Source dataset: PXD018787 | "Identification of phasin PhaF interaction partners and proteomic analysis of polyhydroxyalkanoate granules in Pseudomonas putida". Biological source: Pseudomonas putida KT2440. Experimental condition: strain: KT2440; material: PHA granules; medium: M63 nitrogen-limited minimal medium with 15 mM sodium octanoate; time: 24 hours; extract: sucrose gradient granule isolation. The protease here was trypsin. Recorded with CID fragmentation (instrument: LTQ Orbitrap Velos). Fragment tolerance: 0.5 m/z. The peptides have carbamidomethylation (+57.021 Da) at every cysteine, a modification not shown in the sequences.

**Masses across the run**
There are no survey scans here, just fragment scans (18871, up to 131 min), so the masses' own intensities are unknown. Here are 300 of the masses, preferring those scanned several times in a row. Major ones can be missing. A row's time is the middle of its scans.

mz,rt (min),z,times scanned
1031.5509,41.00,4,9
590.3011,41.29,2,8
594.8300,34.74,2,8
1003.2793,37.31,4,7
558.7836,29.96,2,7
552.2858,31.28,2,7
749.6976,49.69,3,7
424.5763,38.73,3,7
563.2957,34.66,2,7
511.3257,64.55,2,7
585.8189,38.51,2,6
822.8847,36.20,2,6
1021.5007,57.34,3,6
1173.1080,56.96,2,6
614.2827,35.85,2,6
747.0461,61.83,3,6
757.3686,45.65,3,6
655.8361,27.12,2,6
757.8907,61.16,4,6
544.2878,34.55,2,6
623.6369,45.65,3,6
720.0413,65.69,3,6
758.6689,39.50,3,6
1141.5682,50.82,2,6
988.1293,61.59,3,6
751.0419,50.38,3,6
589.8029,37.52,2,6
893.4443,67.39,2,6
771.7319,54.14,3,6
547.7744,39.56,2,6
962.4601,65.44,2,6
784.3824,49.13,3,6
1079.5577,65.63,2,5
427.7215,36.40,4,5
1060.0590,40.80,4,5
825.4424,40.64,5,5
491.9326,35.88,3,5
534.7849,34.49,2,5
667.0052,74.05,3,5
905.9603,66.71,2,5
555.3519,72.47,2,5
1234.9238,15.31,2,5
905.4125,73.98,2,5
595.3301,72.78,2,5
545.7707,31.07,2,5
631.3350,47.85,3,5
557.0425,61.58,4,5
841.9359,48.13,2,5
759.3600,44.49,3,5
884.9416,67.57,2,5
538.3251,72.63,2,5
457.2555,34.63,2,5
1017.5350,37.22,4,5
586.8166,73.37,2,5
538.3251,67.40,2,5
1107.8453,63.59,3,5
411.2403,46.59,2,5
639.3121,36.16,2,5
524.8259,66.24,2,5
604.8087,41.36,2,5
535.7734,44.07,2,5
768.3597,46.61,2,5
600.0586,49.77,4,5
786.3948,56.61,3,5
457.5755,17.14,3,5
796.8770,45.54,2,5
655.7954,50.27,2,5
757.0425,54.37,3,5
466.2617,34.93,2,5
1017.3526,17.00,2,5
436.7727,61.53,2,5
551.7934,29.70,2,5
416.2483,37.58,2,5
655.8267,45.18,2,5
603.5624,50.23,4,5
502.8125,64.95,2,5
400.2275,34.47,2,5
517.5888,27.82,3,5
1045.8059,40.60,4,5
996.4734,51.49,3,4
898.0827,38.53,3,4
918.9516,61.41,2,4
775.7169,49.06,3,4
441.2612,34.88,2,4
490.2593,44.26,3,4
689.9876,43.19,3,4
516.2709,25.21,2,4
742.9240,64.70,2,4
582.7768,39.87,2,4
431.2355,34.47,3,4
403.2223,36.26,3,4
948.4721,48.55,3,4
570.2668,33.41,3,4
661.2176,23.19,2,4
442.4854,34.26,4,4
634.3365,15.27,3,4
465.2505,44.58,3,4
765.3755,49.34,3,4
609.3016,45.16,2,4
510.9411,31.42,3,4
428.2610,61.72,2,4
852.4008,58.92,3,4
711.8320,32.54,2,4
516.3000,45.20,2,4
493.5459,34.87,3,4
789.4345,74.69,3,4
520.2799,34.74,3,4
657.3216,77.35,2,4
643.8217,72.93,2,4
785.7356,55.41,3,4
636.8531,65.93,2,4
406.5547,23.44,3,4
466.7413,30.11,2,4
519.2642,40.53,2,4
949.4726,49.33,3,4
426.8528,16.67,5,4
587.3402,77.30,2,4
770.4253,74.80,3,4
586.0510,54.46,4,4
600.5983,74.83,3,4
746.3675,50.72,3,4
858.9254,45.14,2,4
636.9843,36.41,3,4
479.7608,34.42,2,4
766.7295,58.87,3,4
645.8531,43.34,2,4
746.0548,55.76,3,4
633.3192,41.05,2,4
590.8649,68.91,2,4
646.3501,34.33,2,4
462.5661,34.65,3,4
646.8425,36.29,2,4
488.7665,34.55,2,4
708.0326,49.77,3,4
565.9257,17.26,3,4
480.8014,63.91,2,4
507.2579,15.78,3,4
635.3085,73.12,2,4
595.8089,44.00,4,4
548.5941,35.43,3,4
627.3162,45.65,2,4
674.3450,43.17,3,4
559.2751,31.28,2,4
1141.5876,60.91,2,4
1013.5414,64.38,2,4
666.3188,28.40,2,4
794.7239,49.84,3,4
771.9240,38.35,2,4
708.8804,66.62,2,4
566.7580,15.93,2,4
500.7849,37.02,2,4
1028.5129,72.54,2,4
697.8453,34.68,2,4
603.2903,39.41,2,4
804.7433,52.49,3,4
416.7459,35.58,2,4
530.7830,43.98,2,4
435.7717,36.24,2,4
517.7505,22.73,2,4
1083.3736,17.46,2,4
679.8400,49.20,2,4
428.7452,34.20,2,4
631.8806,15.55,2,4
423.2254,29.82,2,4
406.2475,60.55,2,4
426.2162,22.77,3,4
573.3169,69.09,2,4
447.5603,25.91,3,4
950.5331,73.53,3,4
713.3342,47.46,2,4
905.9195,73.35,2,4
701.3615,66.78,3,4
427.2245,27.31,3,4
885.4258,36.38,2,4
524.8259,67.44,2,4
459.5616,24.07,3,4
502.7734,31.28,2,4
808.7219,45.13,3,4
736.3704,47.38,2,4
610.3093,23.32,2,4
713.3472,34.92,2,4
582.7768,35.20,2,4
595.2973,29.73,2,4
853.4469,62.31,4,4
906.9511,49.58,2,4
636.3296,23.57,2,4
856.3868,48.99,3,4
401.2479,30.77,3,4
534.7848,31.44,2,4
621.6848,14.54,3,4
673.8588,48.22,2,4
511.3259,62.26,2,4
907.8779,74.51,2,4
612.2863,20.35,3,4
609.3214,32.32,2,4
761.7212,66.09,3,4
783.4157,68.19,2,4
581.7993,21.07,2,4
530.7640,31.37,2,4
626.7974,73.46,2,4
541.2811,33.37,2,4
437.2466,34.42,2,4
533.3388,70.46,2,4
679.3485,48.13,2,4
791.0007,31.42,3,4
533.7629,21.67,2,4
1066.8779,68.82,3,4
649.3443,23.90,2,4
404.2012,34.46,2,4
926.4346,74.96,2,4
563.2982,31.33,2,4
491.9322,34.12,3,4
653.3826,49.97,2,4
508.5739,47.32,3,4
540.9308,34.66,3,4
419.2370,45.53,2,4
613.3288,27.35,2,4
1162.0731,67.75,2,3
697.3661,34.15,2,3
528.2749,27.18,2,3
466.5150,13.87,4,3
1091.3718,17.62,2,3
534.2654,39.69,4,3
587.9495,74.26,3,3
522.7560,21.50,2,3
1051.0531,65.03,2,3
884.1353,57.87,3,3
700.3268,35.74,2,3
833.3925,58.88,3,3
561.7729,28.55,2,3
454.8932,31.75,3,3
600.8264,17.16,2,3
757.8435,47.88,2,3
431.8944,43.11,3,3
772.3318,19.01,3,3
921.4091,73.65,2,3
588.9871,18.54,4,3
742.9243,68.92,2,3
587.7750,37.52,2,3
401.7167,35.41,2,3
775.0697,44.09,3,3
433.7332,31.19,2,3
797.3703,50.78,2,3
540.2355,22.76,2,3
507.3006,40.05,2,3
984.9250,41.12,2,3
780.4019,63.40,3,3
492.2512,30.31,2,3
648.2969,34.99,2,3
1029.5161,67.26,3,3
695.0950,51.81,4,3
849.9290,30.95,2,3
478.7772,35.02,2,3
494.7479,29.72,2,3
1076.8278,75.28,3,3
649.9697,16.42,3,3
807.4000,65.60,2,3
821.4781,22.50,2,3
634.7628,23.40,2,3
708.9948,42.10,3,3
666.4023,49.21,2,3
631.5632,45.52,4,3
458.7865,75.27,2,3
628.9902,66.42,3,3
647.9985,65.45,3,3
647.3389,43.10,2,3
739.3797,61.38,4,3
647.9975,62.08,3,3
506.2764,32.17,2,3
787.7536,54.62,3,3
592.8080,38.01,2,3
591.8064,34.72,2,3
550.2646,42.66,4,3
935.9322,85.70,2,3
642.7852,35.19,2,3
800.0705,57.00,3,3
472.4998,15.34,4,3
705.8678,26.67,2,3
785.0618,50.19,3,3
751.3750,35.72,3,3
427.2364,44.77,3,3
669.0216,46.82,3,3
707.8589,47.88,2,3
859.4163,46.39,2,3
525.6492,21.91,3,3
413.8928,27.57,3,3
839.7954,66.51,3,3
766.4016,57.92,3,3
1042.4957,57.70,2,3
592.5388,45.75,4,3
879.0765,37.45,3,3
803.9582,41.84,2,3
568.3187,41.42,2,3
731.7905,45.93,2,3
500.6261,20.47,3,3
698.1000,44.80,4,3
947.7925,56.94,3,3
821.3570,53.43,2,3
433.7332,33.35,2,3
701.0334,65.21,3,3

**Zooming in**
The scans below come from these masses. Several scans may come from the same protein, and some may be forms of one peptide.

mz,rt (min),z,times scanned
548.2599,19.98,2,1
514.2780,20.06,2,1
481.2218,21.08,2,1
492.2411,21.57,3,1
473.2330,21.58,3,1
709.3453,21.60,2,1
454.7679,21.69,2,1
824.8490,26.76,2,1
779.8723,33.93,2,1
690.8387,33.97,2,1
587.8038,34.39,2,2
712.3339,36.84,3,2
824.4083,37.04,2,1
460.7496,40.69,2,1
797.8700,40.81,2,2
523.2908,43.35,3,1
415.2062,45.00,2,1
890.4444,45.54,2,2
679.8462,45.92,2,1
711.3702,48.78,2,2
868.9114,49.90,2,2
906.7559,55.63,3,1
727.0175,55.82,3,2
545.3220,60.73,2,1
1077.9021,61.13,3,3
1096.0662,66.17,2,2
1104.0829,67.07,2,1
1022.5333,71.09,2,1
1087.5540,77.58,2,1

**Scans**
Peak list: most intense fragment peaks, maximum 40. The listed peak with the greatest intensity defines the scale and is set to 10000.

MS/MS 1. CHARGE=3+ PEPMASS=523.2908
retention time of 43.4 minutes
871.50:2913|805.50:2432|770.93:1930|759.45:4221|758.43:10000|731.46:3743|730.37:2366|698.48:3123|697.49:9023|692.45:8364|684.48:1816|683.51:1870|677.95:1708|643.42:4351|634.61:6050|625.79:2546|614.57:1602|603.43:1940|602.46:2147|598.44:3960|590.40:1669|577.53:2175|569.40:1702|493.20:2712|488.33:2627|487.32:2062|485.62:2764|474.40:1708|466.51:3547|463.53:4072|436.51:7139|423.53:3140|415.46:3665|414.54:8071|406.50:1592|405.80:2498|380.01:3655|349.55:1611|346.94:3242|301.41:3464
Fragment annotation:
m/z 301.41: y3
m/z 643.42: y6
m/z 758.43: y7
m/z 380.01: y7^2+
m/z 871.50: y8
m/z 436.51: y8^2+
m/z 598.44: b6
m/z 697.49: b7
m/z 349.55: b7^2+
m/z 405.80: b8^2+
m/z 463.53: b9^2+
m/z 577.53: b11^2+
m/z 634.61: b12^2+
m/z 698.48: b7 iso1
m/z 759.45: y7 iso1
Call: KPTGTLVLDDLNPGK
Certainty: confident
Source protein: Ferredoxin--NADP reductase (fpr-I, Q88MD5)

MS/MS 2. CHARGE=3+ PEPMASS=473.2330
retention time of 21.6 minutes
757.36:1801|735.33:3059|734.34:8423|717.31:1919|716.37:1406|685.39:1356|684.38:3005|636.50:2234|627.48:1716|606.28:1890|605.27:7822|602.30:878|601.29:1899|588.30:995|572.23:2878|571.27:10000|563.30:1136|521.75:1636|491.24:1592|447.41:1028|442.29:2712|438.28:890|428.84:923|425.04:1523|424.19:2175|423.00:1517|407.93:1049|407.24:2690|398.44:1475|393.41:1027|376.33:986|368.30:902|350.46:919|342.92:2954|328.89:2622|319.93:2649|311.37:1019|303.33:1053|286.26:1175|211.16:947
Fragment annotation:
m/z 376.33: y3
m/z 491.24: y4
m/z 605.27: y5
m/z 303.33: y5^2+
m/z 734.34: y6
m/z 442.29: b5
m/z 571.27: b6
m/z 286.26: b6^2+
m/z 684.38: b7
m/z 342.92: b7^2+
m/z 407.24: b8^2+
m/z 521.75: b10^2+
m/z 588.30: y5-17
m/z 717.31: y6-17
m/z 563.30: b11-18^2+
m/z 627.48: b12-18^2+
m/z 424.19: y7^2+ or b5-18
m/z 636.50: b12^2+ or y12-18^2+
m/z 606.28: y5 iso1
m/z 685.39: b7 iso1
m/z 735.33: y6 iso1
Call: KGAGQELENDTQK
Certainty: confident
Source protein: DUF3313 domain-containing protein (PP_3145, Q88I56)

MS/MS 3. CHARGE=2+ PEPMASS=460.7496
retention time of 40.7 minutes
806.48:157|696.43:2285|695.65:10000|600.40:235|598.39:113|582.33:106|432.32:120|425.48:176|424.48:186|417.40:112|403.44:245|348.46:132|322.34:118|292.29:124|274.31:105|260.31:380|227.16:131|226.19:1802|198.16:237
Fragment annotation:
m/z 695.65: y5
m/z 226.19: b2
m/z 198.16: a2
Call: PQPYIFR
Certainty: probable
Source protein: Poly(3-hydroxyalkanoate) depolymerase (phaB, Q88D24)

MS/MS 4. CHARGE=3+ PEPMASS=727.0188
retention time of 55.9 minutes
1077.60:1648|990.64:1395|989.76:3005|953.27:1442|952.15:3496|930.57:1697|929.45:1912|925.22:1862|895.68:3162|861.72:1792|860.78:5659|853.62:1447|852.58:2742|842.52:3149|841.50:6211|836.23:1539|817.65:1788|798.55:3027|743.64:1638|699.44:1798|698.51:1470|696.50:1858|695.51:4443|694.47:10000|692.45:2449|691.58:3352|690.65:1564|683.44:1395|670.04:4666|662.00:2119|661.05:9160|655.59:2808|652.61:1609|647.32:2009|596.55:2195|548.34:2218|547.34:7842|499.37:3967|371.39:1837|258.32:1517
Fragment annotation:
m/z 547.34: y5
m/z 694.47: y6
m/z 841.50: y7
m/z 655.59: y11^2+
m/z 895.68: y15^2+
m/z 952.15: y16^2+
m/z 670.04: b11^2+
m/z 743.64: b12^2+
m/z 852.58: b7-18
m/z 1077.60: b9-18
m/z 596.55: b10-18^2+
m/z 661.05: b11-18^2+
m/z 695.51: y6 iso1
m/z 842.52: y7 iso1
m/z 853.62: b7-18 iso1
Call: EFITEHLPQNEFFGESVR
Certainty: probable
Source protein: Ferredoxin--NADP reductase (fpr-I, Q88MD5)

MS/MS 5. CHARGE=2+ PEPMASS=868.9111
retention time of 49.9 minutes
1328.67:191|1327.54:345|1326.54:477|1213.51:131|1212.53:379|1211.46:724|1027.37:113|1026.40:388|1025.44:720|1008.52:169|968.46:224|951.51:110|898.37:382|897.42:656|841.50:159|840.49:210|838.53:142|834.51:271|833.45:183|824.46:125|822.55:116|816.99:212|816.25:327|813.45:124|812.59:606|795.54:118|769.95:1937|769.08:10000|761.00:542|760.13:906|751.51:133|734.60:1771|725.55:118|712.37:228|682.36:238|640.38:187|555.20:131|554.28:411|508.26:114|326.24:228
Fragment annotation:
m/z 554.28: y4
m/z 682.36: y5
m/z 897.42: y7
m/z 1025.44: y8
m/z 1211.46: y9
m/z 1326.54: y10
m/z 769.08: y12^2+
m/z 712.37: b6
m/z 840.49: b7
m/z 968.46: b8
m/z 760.13: y12-18^2+
m/z 508.26: b5-18
m/z 555.20: y4 iso1
m/z 898.37: y7 iso1
m/z 1026.40: y8 iso1
m/z 1212.53: y9 iso1
m/z 1327.54: y10 iso1
Call: ISPLDWQQSQTYDR
Certainty: confident
Source protein: Polyphosphate kinase-2-related domain-containing protein (PP_1752, Q88M23)

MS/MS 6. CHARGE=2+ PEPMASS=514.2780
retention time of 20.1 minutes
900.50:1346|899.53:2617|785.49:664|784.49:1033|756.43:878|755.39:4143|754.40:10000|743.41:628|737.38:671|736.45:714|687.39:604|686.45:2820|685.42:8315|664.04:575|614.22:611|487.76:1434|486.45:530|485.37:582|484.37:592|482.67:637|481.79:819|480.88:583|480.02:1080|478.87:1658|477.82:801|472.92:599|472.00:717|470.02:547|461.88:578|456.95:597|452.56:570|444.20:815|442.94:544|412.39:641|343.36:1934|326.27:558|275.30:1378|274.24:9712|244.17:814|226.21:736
Fragment annotation:
m/z 274.24: y2
m/z 685.42: y6
m/z 784.49: y7
m/z 899.53: y8
m/z 244.17: b2
m/z 754.40: b7
m/z 226.21: b2-18
m/z 326.27: b3-17
m/z 736.45: b7-18
m/z 412.39: a4
m/z 343.36: b3 or y6^2+
m/z 686.45: y6 iso1
m/z 755.39: b7 iso1
m/z 785.49: y7 iso1
m/z 900.50: y8 iso1
Call: KDVPQADVR
Certainty: confident
Source protein: Periplasmic cystine-binding protein (fliY, Q88RA6)

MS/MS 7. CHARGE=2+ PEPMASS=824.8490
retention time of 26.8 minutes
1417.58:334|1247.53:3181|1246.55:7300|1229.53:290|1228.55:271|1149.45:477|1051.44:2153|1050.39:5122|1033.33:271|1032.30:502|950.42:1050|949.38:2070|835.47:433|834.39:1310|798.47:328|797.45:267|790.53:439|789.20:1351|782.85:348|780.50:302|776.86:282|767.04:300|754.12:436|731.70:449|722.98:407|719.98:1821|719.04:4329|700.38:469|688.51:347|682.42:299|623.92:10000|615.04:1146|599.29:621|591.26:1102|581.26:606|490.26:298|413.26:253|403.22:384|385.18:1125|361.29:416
Fragment annotation:
m/z 361.29: y3
m/z 490.26: y4
m/z 591.26: y5
m/z 834.39: y7
m/z 949.38: y8
m/z 1050.39: y9
m/z 1149.45: y10
m/z 1246.55: y11
m/z 623.92: y11^2+
m/z 688.51: y12^2+
m/z 403.22: b4
m/z 599.29: b6
m/z 700.38: b7
m/z 1417.58: b13
m/z 1228.55: y11-18
m/z 1229.53: y11-17
m/z 615.04: y11-18^2+
m/z 385.18: b4-18
m/z 581.26: b6-18
m/z 682.42: b7-18
m/z 797.45: b8-18
m/z 835.47: y7 iso1
m/z 950.42: y8 iso1
m/z 1051.44: y9 iso1
m/z 1247.53: y11 iso1
Call: GESEPVTDNETEEGR
Certainty: confident
Source protein: OmpA family protein (PP_1122, Q88NT2)

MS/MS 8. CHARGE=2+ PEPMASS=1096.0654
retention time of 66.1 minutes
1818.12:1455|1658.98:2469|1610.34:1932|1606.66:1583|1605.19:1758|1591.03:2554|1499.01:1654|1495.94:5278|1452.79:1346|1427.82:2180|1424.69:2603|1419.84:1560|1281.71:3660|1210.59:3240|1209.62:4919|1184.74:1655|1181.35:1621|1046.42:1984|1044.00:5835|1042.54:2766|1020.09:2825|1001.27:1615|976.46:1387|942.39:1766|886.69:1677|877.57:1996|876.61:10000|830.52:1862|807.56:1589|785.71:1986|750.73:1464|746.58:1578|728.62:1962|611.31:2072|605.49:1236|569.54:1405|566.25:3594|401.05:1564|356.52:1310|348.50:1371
Fragment annotation:
m/z 876.61: y8
m/z 1046.42: y10
m/z 1209.62: y11
m/z 605.49: y11^2+
m/z 1424.69: y13
m/z 1495.94: y14
m/z 566.25: b5-17
m/z 877.57: y8 iso1
m/z 1210.59: y11 iso1
Call: QNLNLLATNYAVSAAEETLR
Certainty: probable
Source protein: Outer membrane efflux protein (PP_4923, Q88DA4)

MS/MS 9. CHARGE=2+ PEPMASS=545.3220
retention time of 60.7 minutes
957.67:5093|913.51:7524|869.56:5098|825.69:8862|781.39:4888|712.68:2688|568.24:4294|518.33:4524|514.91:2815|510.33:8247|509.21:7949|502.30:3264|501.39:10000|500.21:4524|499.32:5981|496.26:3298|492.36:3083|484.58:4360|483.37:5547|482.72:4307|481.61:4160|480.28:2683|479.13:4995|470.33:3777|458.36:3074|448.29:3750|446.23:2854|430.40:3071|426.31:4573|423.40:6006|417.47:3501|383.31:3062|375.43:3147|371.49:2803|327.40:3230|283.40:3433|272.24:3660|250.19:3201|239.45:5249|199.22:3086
Fragment annotation: nothing assigned
Call: no reliable match

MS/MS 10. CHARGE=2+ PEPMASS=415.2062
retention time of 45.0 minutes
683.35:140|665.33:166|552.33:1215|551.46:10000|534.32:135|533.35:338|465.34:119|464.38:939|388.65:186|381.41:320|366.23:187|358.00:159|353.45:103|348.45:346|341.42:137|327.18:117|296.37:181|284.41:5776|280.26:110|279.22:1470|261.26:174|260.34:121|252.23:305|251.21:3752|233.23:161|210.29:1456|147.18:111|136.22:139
Fragment annotation:
m/z 260.34: y2
m/z 464.38: y4
m/z 551.46: y5
m/z 279.22: b2
m/z 533.35: y5-18
m/z 251.21: a2
m/z 465.34: y4 iso1
m/z 534.32: y5-18 iso1
Call: DYSGFLK
Certainty: confident
Source protein: DUF3313 domain-containing protein (PP_3145, Q88I56)

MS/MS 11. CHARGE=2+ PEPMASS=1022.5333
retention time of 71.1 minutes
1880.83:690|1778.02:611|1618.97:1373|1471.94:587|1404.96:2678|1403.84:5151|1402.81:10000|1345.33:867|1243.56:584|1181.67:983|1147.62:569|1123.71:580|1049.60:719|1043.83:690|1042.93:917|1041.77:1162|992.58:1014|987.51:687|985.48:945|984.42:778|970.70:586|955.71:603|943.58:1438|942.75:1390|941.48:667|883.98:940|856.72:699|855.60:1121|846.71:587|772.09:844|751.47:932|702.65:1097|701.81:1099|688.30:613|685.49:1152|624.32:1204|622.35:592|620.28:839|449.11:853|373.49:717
Fragment annotation:
m/z 373.49: y3
m/z 685.49: y6
m/z 855.60: y8
m/z 942.75: y9
m/z 1041.77: y10
m/z 1402.81: y13
m/z 701.81: y13^2+
m/z 1618.97: y15
m/z 883.98: y16^2+
m/z 624.32: b5-18
m/z 985.48: b8-18
m/z 856.72: y8 iso1
m/z 1042.93: y10 iso1
m/z 1403.84: y13 iso1
Call: YDFSEPYTVSGIQALILK
Certainty: confident
Source protein: Periplasmic cystine-binding protein (fliY, Q88RA6)

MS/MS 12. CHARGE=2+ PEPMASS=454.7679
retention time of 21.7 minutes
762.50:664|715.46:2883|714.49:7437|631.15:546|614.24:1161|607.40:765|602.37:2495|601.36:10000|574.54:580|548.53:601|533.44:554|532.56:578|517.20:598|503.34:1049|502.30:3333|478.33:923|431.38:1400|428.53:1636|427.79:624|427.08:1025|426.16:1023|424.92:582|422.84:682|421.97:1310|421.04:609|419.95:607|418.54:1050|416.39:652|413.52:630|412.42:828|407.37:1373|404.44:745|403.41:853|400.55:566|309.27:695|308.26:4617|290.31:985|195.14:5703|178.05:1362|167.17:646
Fragment annotation:
m/z 431.38: y4
m/z 502.30: y5
m/z 601.36: y6
m/z 714.49: y7
m/z 195.14: b2
m/z 308.26: b3
m/z 407.37: b4
m/z 478.33: b5
m/z 762.50: b8
m/z 290.31: b3-18
m/z 167.17: a2
m/z 503.34: y5 iso1
m/z 602.37: y6 iso1
m/z 715.46: y7 iso1
Call: GHIVAGNIK
Certainty: confident
Source protein: Inositol-1-monophosphatase (suhB, Q88PL2)

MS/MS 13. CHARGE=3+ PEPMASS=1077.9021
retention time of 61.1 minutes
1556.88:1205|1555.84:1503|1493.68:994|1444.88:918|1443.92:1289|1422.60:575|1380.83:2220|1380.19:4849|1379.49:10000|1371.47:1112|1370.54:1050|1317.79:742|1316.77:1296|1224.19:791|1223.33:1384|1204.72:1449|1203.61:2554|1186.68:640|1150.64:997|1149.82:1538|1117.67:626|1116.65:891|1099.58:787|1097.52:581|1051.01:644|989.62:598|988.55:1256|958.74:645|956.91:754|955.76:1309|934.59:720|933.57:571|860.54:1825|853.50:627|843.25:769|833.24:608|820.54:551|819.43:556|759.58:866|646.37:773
Fragment annotation:
m/z 646.37: y5
m/z 759.58: y6
m/z 860.54: y7
m/z 988.55: y8
m/z 1116.65: y9
m/z 1203.61: y10
m/z 1316.77: y11
m/z 843.25: y15^2+
m/z 955.76: y17^2+
m/z 1149.82: y20^2+
m/z 1223.33: y21^2+
m/z 1379.49: y24^2+
m/z 1443.92: y25^2+
m/z 1493.68: y26^2+
m/z 934.59: b8
m/z 1097.52: b9
m/z 958.74: b17^2+
m/z 1099.58: y9-17
m/z 989.62: y8 iso1
m/z 1117.67: y9 iso1
m/z 1204.72: y10 iso1
m/z 1317.79: y11 iso1
Call: VFVEPSQFYPKPQPTAVISQQTLQEITR
Certainty: confident
Source protein: DUF3313 domain-containing protein (PP_3145, Q88I56)

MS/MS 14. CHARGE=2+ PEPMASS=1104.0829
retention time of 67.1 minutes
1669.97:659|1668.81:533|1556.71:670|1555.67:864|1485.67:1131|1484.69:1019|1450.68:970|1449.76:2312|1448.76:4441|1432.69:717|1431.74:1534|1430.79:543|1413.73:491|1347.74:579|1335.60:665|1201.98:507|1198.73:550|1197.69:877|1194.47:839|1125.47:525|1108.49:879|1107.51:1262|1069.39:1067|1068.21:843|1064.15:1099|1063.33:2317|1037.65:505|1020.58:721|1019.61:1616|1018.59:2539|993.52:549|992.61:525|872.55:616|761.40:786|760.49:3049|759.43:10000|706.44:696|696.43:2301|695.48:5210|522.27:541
Fragment annotation:
m/z 759.43: y6
m/z 872.55: y7
m/z 1197.69: y10
m/z 1484.69: y13
m/z 1555.67: y14
m/z 1668.81: y15
m/z 1125.47: b11
m/z 1335.60: b13
m/z 1448.76: b14
m/z 522.27: b5-17
m/z 706.44: b7-17
m/z 992.61: b10-18
m/z 993.52: b10-17
m/z 1107.51: b11-18
m/z 1430.79: b14-18
m/z 1431.74: b14-17
m/z 695.48: a7
m/z 760.49: y6 iso1
m/z 1198.73: y10 iso1
m/z 1432.69: b14-17 iso1
m/z 1449.76: b14 iso1
m/z 1485.67: y13 iso1
m/z 1556.71: y14 iso1
m/z 1669.97: y15 iso1
Call: QPTLVLAGDDDPLIPLINM[Oxidation]R
Certainty: probable
Source protein: Poly(3-hydroxyalkanoate) depolymerase (phaB, Q88D24)

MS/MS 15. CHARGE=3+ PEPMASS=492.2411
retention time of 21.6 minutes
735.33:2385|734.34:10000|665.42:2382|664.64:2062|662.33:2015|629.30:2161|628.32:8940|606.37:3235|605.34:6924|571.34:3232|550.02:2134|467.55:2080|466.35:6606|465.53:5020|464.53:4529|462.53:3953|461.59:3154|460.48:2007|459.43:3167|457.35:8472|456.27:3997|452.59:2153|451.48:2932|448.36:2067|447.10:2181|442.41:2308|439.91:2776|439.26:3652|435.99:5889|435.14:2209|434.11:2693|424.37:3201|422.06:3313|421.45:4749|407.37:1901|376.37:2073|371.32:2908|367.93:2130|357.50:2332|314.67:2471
Fragment annotation: nothing assigned
Call: not identified

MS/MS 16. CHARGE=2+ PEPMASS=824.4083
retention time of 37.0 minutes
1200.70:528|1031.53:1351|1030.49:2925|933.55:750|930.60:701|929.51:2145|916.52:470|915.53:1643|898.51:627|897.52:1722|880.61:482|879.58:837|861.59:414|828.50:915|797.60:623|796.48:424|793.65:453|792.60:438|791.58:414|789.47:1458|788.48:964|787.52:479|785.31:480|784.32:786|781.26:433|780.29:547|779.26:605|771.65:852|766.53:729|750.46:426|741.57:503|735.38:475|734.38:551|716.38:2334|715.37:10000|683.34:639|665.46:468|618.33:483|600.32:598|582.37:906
Fragment annotation:
m/z 715.37: y6
m/z 828.50: y7
m/z 929.51: y8
m/z 1200.70: y11
m/z 933.55: b10
m/z 915.53: b10-18
m/z 1030.49: y9 or b11
m/z 716.38: y6 iso1
m/z 916.52: b10-18 iso1
m/z 930.60: y8 iso1
Call: STGTTGLTTLPANEER
Certainty: probable
Source protein: Arginine N-succinyltransferase (astA-I, Q88EI3)

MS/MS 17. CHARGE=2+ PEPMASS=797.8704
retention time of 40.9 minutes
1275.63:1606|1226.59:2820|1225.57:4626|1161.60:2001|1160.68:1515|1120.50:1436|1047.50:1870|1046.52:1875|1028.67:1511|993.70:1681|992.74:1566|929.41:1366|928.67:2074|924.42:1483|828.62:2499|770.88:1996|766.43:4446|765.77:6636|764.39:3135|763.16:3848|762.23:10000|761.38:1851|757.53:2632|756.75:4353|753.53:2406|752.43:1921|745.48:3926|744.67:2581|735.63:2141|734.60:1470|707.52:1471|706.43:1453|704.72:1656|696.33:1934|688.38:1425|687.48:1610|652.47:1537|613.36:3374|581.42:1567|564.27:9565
Fragment annotation:
m/z 696.33: y6
m/z 924.42: y8
m/z 1225.57: y11
m/z 613.36: y11^2+
m/z 762.23: y14^2+
m/z 766.43: b8-18
m/z 1226.59: y11 iso1
Call: APNSPGM[Oxidation]LDESYGLK
Certainty: probable
Source protein: Z-ring associated protein G (PP_1309, Q88NA3)

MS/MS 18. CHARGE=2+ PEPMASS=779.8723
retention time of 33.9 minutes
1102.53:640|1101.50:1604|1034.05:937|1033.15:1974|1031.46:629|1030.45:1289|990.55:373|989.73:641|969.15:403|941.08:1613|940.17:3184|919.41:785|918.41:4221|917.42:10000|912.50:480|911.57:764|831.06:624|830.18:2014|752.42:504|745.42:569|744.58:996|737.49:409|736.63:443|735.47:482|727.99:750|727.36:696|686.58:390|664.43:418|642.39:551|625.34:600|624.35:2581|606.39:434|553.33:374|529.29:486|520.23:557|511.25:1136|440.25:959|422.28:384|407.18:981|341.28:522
Fragment annotation:
m/z 520.23: y5
m/z 917.42: y9
m/z 1030.45: y10
m/z 1101.50: y11
m/z 529.29: b6
m/z 642.39: b7
m/z 341.28: b4-18
m/z 440.25: b5-18
m/z 511.25: b6-18
m/z 624.35: b7-18
m/z 625.34: b7-18 iso1
m/z 918.41: y9 iso1
m/z 1031.46: y10 iso1
m/z 1102.53: y11 iso1
Call: EGATVAIPNEGSNSGR
Certainty: probable
Source protein: NLPA lipoprotein (plpB, Q88CL5)

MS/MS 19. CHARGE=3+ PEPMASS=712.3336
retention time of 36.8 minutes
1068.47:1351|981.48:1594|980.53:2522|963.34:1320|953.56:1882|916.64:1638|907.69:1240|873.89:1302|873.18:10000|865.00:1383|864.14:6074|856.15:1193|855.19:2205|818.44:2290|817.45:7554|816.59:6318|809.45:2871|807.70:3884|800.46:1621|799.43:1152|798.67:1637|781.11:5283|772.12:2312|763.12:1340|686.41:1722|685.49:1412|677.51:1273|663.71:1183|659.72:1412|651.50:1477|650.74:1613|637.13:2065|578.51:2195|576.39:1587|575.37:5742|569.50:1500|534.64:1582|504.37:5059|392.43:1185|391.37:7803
Fragment annotation:
m/z 391.37: y3
m/z 504.37: y4
m/z 575.37: y5
m/z 817.45: y7
m/z 980.53: y8
m/z 663.71: y12^2+
m/z 809.45: b8
m/z 953.56: b10
m/z 1068.47: b11
m/z 578.51: b12^2+
m/z 659.72: b13^2+
m/z 781.11: b15^2+
m/z 816.59: b16^2+
m/z 873.18: b17^2+
m/z 916.64: b18^2+
m/z 686.41: y6-17
m/z 800.46: y7-17
m/z 569.50: b12-18^2+
m/z 772.12: b15-18^2+
m/z 864.14: b17-18^2+
m/z 907.69: b18-18^2+
m/z 392.43: y3 iso1
m/z 576.39: y5 iso1
m/z 818.44: y7 iso1
m/z 981.48: y8 iso1
Call: VIGHTDSVGSDSYNQALSER
Certainty: confident
Source protein: OmpA family protein (PP_1122, Q88NT2)

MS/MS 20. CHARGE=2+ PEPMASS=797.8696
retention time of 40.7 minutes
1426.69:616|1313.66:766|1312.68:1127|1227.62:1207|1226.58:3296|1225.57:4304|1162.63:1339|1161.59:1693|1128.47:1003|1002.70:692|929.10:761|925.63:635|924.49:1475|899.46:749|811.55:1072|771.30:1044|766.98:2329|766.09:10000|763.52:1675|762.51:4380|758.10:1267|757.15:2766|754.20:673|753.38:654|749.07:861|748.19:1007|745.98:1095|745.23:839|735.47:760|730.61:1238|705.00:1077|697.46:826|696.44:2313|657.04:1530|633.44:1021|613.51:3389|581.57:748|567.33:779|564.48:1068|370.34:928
Same precursor as scan 17 and at about the same time. Shared peaks include that scan's y6, y8, y11, y11^2+ and y14^2+.
Fragment annotation:
m/z 567.33: y5
m/z 696.44: y6
m/z 811.55: y7
m/z 924.49: y8
m/z 1128.47: y10
m/z 1225.57: y11
m/z 613.51: y11^2+
m/z 1312.68: y12
m/z 657.04: y12^2+
m/z 1426.69: y13
m/z 762.51: y14^2+
m/z 370.34: b4
m/z 899.46: b9
m/z 705.00: y13-18^2+
m/z 753.38: y14-18^2+
m/z 697.46: y6 iso1
m/z 925.63: y8 iso1
m/z 1226.58: y11 iso1
m/z 1313.66: y12 iso1
Call: APNSPGM[Oxidation]LDESYGLK
Certainty: confident
Source protein: Z-ring associated protein G (PP_1309, Q88NA3)

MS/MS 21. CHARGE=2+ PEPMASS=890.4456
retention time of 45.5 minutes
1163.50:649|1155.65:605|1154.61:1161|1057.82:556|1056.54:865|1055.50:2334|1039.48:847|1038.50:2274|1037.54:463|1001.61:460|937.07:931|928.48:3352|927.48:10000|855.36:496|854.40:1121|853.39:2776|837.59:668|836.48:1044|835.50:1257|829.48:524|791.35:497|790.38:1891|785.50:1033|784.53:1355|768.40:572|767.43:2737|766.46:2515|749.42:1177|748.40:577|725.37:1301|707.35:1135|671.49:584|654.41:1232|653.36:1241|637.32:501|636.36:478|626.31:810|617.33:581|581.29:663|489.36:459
Fragment annotation:
m/z 489.36: y4
m/z 617.33: y5
m/z 927.48: y8
m/z 1055.50: y9
m/z 1154.61: y10
m/z 767.43: y13^2+
m/z 626.31: b5
m/z 725.37: b6
m/z 853.39: b7
m/z 1163.50: b10
m/z 1037.54: y9-18
m/z 1038.50: y9-17
m/z 707.35: b6-18
m/z 854.40: b7 iso1
m/z 928.48: y8 iso1
m/z 1039.48: y9-17 iso1
m/z 1056.54: y9 iso1
m/z 1155.65: y10 iso1
Call: VFTDYVQPNVQVDQK
Certainty: probable
Source protein: NLPA lipoprotein (plpB, Q88CL5)

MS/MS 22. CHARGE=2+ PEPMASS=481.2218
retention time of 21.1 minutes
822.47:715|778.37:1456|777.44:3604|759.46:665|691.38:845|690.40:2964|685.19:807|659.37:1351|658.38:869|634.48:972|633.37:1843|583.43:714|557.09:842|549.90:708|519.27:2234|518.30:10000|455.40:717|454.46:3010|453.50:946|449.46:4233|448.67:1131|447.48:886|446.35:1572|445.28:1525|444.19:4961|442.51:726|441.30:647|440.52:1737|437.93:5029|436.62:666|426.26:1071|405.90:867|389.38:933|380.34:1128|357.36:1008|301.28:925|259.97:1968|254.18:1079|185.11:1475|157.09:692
Fragment annotation:
m/z 518.30: y4
m/z 259.97: y4^2+
m/z 633.37: y5
m/z 690.40: y6
m/z 777.44: y7
m/z 389.38: y7^2+
m/z 437.93: y8^2+
m/z 185.11: b2
m/z 444.19: b5
m/z 380.34: y7-18^2+
m/z 254.18: b3-18
m/z 426.26: b5-18
m/z 445.28: b5 iso1
m/z 519.27: y4 iso1
m/z 634.48: y5 iso1
m/z 691.38: y6 iso1
m/z 778.37: y7 iso1
Call: SPSGDPVM[Oxidation]R
Certainty: confident
Source protein: DUF3313 domain-containing protein (PP_3145, Q88I56)

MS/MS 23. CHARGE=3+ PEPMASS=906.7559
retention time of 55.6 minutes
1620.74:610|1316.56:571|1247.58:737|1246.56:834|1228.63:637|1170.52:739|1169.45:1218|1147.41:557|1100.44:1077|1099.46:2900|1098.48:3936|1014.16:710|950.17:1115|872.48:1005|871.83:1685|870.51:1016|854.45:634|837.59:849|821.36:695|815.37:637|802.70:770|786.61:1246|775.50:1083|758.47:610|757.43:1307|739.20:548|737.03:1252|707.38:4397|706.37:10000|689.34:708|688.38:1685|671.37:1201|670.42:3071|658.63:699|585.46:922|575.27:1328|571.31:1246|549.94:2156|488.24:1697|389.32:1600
Fragment annotation:
m/z 815.37: y7
m/z 1098.48: y10
m/z 549.94: y10^2+
m/z 1169.45: y11
m/z 585.46: y11^2+
m/z 1316.56: y12
m/z 658.63: y12^2+
m/z 737.03: y14^2+
m/z 786.61: y15^2+
m/z 872.48: y17^2+
m/z 1014.16: y20^2+
m/z 821.36: b8
m/z 1147.41: b12
m/z 1246.56: b13
m/z 775.50: b16^2+
m/z 1620.74: b17
m/z 1228.63: b13-18
m/z 488.24: b5-18 or b10^2+
m/z 1099.46: y10 iso1
m/z 1170.52: y11 iso1
m/z 1247.58: b13 iso1
Call: SIAFSGEEGPATVGVM[Oxidation]APGEYEFGTAK
Certainty: probable
Source protein: Pyrimidine/purine nucleoside phosphorylase (ppnP, Q88F51)

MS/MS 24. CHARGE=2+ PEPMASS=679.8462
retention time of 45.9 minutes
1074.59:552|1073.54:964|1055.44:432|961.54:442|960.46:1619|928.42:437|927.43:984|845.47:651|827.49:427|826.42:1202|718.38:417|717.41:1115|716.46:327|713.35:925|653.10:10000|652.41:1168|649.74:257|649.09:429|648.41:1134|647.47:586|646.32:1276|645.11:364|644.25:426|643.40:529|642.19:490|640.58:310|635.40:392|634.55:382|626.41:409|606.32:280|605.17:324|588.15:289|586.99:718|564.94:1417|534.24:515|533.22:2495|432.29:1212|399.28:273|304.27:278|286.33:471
Fragment annotation:
m/z 304.27: y2
m/z 432.29: y4
m/z 533.22: y5
m/z 646.32: y6
m/z 717.41: y7
m/z 845.47: y8
m/z 960.46: y9
m/z 1073.54: y10
m/z 586.99: y11^2+
m/z 399.28: b4
m/z 642.19: b6
m/z 713.35: b7
m/z 826.42: b8
m/z 927.43: b9
m/z 534.24: y5 iso1
m/z 647.47: y6 iso1
m/z 718.38: y7 iso1
m/z 928.42: b9 iso1
m/z 961.54: y9 iso1
m/z 1074.59: y10 iso1
Call: DAVLDQAITGAER
Certainty: confident
Source protein: Polyphosphate kinase-2-related domain-containing protein (PP_1752, Q88M23)

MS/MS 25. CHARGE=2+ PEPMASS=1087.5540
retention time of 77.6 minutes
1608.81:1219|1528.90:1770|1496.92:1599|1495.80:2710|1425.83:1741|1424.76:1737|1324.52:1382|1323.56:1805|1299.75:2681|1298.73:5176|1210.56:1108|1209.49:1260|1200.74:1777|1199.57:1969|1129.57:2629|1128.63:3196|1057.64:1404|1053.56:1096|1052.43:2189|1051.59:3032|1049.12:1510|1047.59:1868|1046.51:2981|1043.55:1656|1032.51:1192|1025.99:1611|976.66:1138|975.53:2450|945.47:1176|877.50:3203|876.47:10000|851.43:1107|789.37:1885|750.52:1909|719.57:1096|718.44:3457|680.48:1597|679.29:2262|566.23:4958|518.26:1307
Relative to scan 8, the neutral mass is about 17.02 Da lighter. Recurring here: scan 8's y8, y10, y11, y13 and y14.
Fragment annotation:
m/z 518.26: y4
m/z 718.44: y6
m/z 789.37: y7
m/z 876.47: y8
m/z 975.53: y9
m/z 1046.51: y10
m/z 1209.49: y11
m/z 1323.56: y12
m/z 1424.76: y13
m/z 1495.80: y14
m/z 1608.81: y15
m/z 566.23: b5
m/z 679.29: b6
m/z 750.52: b7
m/z 851.43: b8
m/z 1128.63: b10
m/z 1199.57: b11
m/z 1298.73: b12
m/z 719.57: y6 iso1
m/z 877.50: y8 iso1
m/z 976.66: y9 iso1
m/z 1047.59: y10 iso1
m/z 1129.57: b10 iso1
m/z 1200.74: b11 iso1
m/z 1210.56: y11 iso1
m/z 1299.75: b12 iso1
m/z 1324.52: y12 iso1
m/z 1425.83: y13 iso1
m/z 1496.92: y14 iso1
Call: [Gln->pyro-Glu]-QNLNLLATNYAVSAAEETLR
Certainty: confident
Source protein: Outer membrane efflux protein (PP_4923, Q88DA4)

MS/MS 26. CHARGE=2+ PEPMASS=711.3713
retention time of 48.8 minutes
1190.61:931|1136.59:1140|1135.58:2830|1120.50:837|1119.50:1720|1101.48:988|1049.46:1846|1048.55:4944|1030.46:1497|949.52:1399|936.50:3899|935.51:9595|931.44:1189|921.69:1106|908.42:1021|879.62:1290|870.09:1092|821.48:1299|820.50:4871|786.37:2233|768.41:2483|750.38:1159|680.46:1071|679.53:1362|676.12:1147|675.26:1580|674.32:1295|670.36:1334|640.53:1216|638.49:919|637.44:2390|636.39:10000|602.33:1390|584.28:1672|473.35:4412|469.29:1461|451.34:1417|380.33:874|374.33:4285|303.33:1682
Fragment annotation:
m/z 303.33: y3
m/z 374.33: y4
m/z 473.35: y5
m/z 636.39: y6
m/z 820.50: y8
m/z 935.51: y9
m/z 1135.58: y11
m/z 602.33: b7
m/z 786.37: b9
m/z 949.52: b10
m/z 1119.50: b12
m/z 1190.61: b13
m/z 469.29: b6-18
m/z 584.28: b7-18
m/z 768.41: b9-18
m/z 931.44: b10-18
m/z 1030.46: b11-18
m/z 1048.55: y10 or b11
m/z 637.44: y6 iso1
m/z 821.48: y8 iso1
m/z 936.50: y9 iso1
m/z 1120.50: b12 iso1
m/z 1136.59: y11 iso1
Call: AGSASLDLAYVAAGR
Certainty: confident
Source protein: Inositol-1-monophosphatase (suhB, Q88PL2)

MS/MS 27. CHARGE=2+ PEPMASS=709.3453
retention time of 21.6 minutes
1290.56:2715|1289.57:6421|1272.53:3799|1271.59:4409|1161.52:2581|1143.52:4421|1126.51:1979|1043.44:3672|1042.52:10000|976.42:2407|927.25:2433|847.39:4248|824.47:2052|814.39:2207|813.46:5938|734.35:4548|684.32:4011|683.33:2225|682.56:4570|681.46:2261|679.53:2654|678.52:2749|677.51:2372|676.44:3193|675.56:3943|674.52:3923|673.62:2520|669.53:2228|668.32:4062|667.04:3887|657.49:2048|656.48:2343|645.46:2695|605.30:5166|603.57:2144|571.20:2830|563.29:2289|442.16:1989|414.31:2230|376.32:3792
Same neutral mass as scan 2, in a different charge state and at about the same time. Recurring here: scan 2's b5, b6, b7, y3, y5 and y6.
Fragment annotation:
m/z 376.32: y3
m/z 605.30: y5
m/z 734.35: y6
m/z 847.39: y7
m/z 976.42: y8
m/z 1161.52: y10
m/z 1289.57: y12
m/z 645.46: y12^2+
m/z 442.16: b5
m/z 571.20: b6
m/z 684.32: b7
m/z 813.46: b8
m/z 1042.52: b10
m/z 1143.52: b11
m/z 1271.59: b12
m/z 1126.51: b11-17
m/z 414.31: a5
m/z 814.39: b8 iso1
m/z 1043.44: b10 iso1
m/z 1272.53: b12 iso1
m/z 1290.56: y12 iso1
Call: KGAGQELENDTQK
Certainty: confident
Source protein: DUF3313 domain-containing protein (PP_3145, Q88I56)

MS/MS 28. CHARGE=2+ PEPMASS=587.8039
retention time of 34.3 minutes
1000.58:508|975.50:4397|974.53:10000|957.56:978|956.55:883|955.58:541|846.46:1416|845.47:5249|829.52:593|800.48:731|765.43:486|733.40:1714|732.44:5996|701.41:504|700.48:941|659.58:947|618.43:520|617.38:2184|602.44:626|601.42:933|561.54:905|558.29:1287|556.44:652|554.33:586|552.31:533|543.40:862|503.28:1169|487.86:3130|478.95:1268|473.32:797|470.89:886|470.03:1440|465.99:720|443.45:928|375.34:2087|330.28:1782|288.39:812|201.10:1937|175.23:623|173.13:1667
Fragment annotation:
m/z 175.23: y1
m/z 288.39: y2
m/z 375.34: y3
m/z 503.28: y4
m/z 617.38: y5
m/z 732.44: y6
m/z 845.47: y7
m/z 974.53: y8
m/z 487.86: y8^2+
m/z 201.10: b2
m/z 330.28: b3
m/z 443.45: b4
m/z 558.29: b5
m/z 800.48: b7
m/z 1000.58: b9
m/z 956.55: y8-18
m/z 957.56: y8-17
m/z 478.95: y8-18^2+
m/z 173.13: a2
m/z 618.43: y5 iso1
m/z 733.40: y6 iso1
m/z 846.46: y7 iso1
m/z 975.50: y8 iso1
Call: TVELDNQSIR
Certainty: confident
Source protein: Poly(3-hydroxyalkanoate) depolymerase (phaB, Q88D24)

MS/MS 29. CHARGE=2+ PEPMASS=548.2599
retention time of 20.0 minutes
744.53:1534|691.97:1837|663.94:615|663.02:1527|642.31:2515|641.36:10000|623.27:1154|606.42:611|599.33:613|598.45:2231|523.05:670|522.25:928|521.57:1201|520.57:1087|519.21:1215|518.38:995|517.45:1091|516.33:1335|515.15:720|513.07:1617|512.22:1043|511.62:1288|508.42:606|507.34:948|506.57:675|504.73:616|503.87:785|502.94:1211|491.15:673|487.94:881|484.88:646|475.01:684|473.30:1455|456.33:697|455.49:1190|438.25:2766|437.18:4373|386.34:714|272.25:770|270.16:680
Fragment annotation:
m/z 272.25: y2
m/z 386.34: y3
m/z 473.30: y4
m/z 641.36: y6
m/z 623.27: b7
m/z 437.18: b5-18
m/z 606.42: b7-17
m/z 642.31: y6 iso1
Call: QGGPDPASNPR
Certainty: probable
Source protein: Probable transcriptional regulatory protein PP_1214 (PP_1214, Q88NJ3)

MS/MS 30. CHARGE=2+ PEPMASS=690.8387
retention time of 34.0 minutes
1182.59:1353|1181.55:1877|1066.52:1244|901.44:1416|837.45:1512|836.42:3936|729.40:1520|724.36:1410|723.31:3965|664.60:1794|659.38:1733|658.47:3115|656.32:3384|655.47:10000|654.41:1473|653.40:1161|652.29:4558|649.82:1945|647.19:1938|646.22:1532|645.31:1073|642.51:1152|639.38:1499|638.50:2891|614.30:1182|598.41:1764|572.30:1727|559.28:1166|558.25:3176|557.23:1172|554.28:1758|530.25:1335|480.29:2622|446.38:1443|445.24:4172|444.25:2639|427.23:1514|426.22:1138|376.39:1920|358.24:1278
Fragment annotation:
m/z 480.29: y4
m/z 652.29: y6
m/z 723.31: y7
m/z 836.42: y8
m/z 1066.52: y10
m/z 1181.55: y11
m/z 655.47: y12^2+
m/z 658.47: b6
m/z 729.40: b7
m/z 901.44: b9
m/z 653.40: y6 iso1
m/z 659.38: b6 iso1
m/z 724.36: y7 iso1
m/z 837.45: y8 iso1
m/z 1182.59: y11 iso1
Call: AKDTELAGDAFSR
Certainty: confident
Source protein: Periplasmic cystine-binding protein (fliY, Q88RA6)

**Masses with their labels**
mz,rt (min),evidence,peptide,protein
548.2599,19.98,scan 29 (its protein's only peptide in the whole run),QGGPDPASNPR,PP_1214 (rests on one peptide)
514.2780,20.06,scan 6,KDVPQADVR,fliY
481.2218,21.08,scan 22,SPSGDPVM[Oxidation]R,DUF3313 domain-containing protein (Q88I56)
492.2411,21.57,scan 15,unlabelled,-
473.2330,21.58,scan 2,KGAGQELENDTQK,DUF3313 domain-containing protein (Q88I56)
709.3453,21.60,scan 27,KGAGQELENDTQK,DUF3313 domain-containing protein (Q88I56)
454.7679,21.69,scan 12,GHIVAGNIK,suhB
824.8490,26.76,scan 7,GESEPVTDNETEEGR,OmpA family protein (Q88NT2)
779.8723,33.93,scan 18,EGATVAIPNEGSNSGR,plpB
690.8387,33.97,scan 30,AKDTELAGDAFSR,fliY
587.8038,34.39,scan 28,TVELDNQSIR,phaB
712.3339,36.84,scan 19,VIGHTDSVGSDSYNQALSER,OmpA family protein (Q88NT2)
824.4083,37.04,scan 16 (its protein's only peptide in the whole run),STGTTGLTTLPANEER,astA-I (rests on one peptide)
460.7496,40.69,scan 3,PQPYIFR,phaB
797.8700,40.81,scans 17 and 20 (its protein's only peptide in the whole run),APNSPGM[Oxidation]LDESYGLK,Z-ring associated protein G (Q88NA3) (rests on one peptide)
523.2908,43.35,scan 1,KPTGTLVLDDLNPGK,fpr-I
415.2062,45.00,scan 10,DYSGFLK,DUF3313 domain-containing protein (Q88I56)
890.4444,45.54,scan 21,VFTDYVQPNVQVDQK,plpB
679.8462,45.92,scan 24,DAVLDQAITGAER,Polyphosphate kinase-2-related domain-containing protein (Q88M23)
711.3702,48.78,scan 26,AGSASLDLAYVAAGR,suhB
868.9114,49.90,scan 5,ISPLDWQQSQTYDR,Polyphosphate kinase-2-related domain-containing protein (Q88M23)
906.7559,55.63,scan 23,SIAFSGEEGPATVGVM[Oxidation]APGEYEFGTAK,ppnP
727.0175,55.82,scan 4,EFITEHLPQNEFFGESVR,fpr-I
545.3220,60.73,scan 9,unlabelled,-
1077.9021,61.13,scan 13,VFVEPSQFYPKPQPTAVISQQTLQEITR,DUF3313 domain-containing protein (Q88I56)
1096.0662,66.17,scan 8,QNLNLLATNYAVSAAEETLR,Outer membrane efflux protein (Q88DA4)
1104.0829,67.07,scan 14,QPTLVLAGDDDPLIPLINM[Oxidation]R,phaB
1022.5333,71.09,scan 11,YDFSEPYTVSGIQALILK,fliY
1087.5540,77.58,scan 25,[Gln->pyro-Glu]-QNLNLLATNYAVSAAEETLR,Outer membrane efflux protein (Q88DA4)

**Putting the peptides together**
- Scans 1 and 4: 2 peptides of Ferredoxin--NADP reductase (fpr-I, Q88MD5). These scans cover residues 95-109 and 155-172 of its 259 residues.
- Scans 2, 10, 13, 22 and 27: 4 peptides of DUF3313 domain-containing protein (PP_3145, Q88I56). These scans cover residues 77-83, 93-101, 115-142 and 232-244 of its 273 residues.
- Scans 3, 14 and 28: 3 peptides of Poly(3-hydroxyalkanoate) depolymerase (phaB, Q88D24). These scans cover residues 2-18 and 211-230 of its 283 residues.
- Scans 5 and 24: 2 peptides of Polyphosphate kinase-2-related domain-containing protein (PP_1752, Q88M23). These scans cover residues 123-135 and 176-189 of its 497 residues.
- Scans 6, 11 and 30: 3 peptides of Periplasmic cystine-binding protein (fliY, Q88RA6). These scans cover residues 115-132, 165-173 and 207-219 of its 264 residues.
- Scans 7 and 19: 2 peptides of OmpA family protein (PP_1122, Q88NT2). These scans cover residues 195-214 and 239-253 of its 264 residues.
- Scans 12 and 26: 2 peptides of Inositol-1-monophosphatase (suhB, Q88PL2). These scans cover residues 190-204 and 245-253 of its 272 residues.
- Scans 18 and 21: 2 peptides of NLPA lipoprotein (plpB, Q88CL5). These scans cover residues 57-71 and 121-136 of its 261 residues.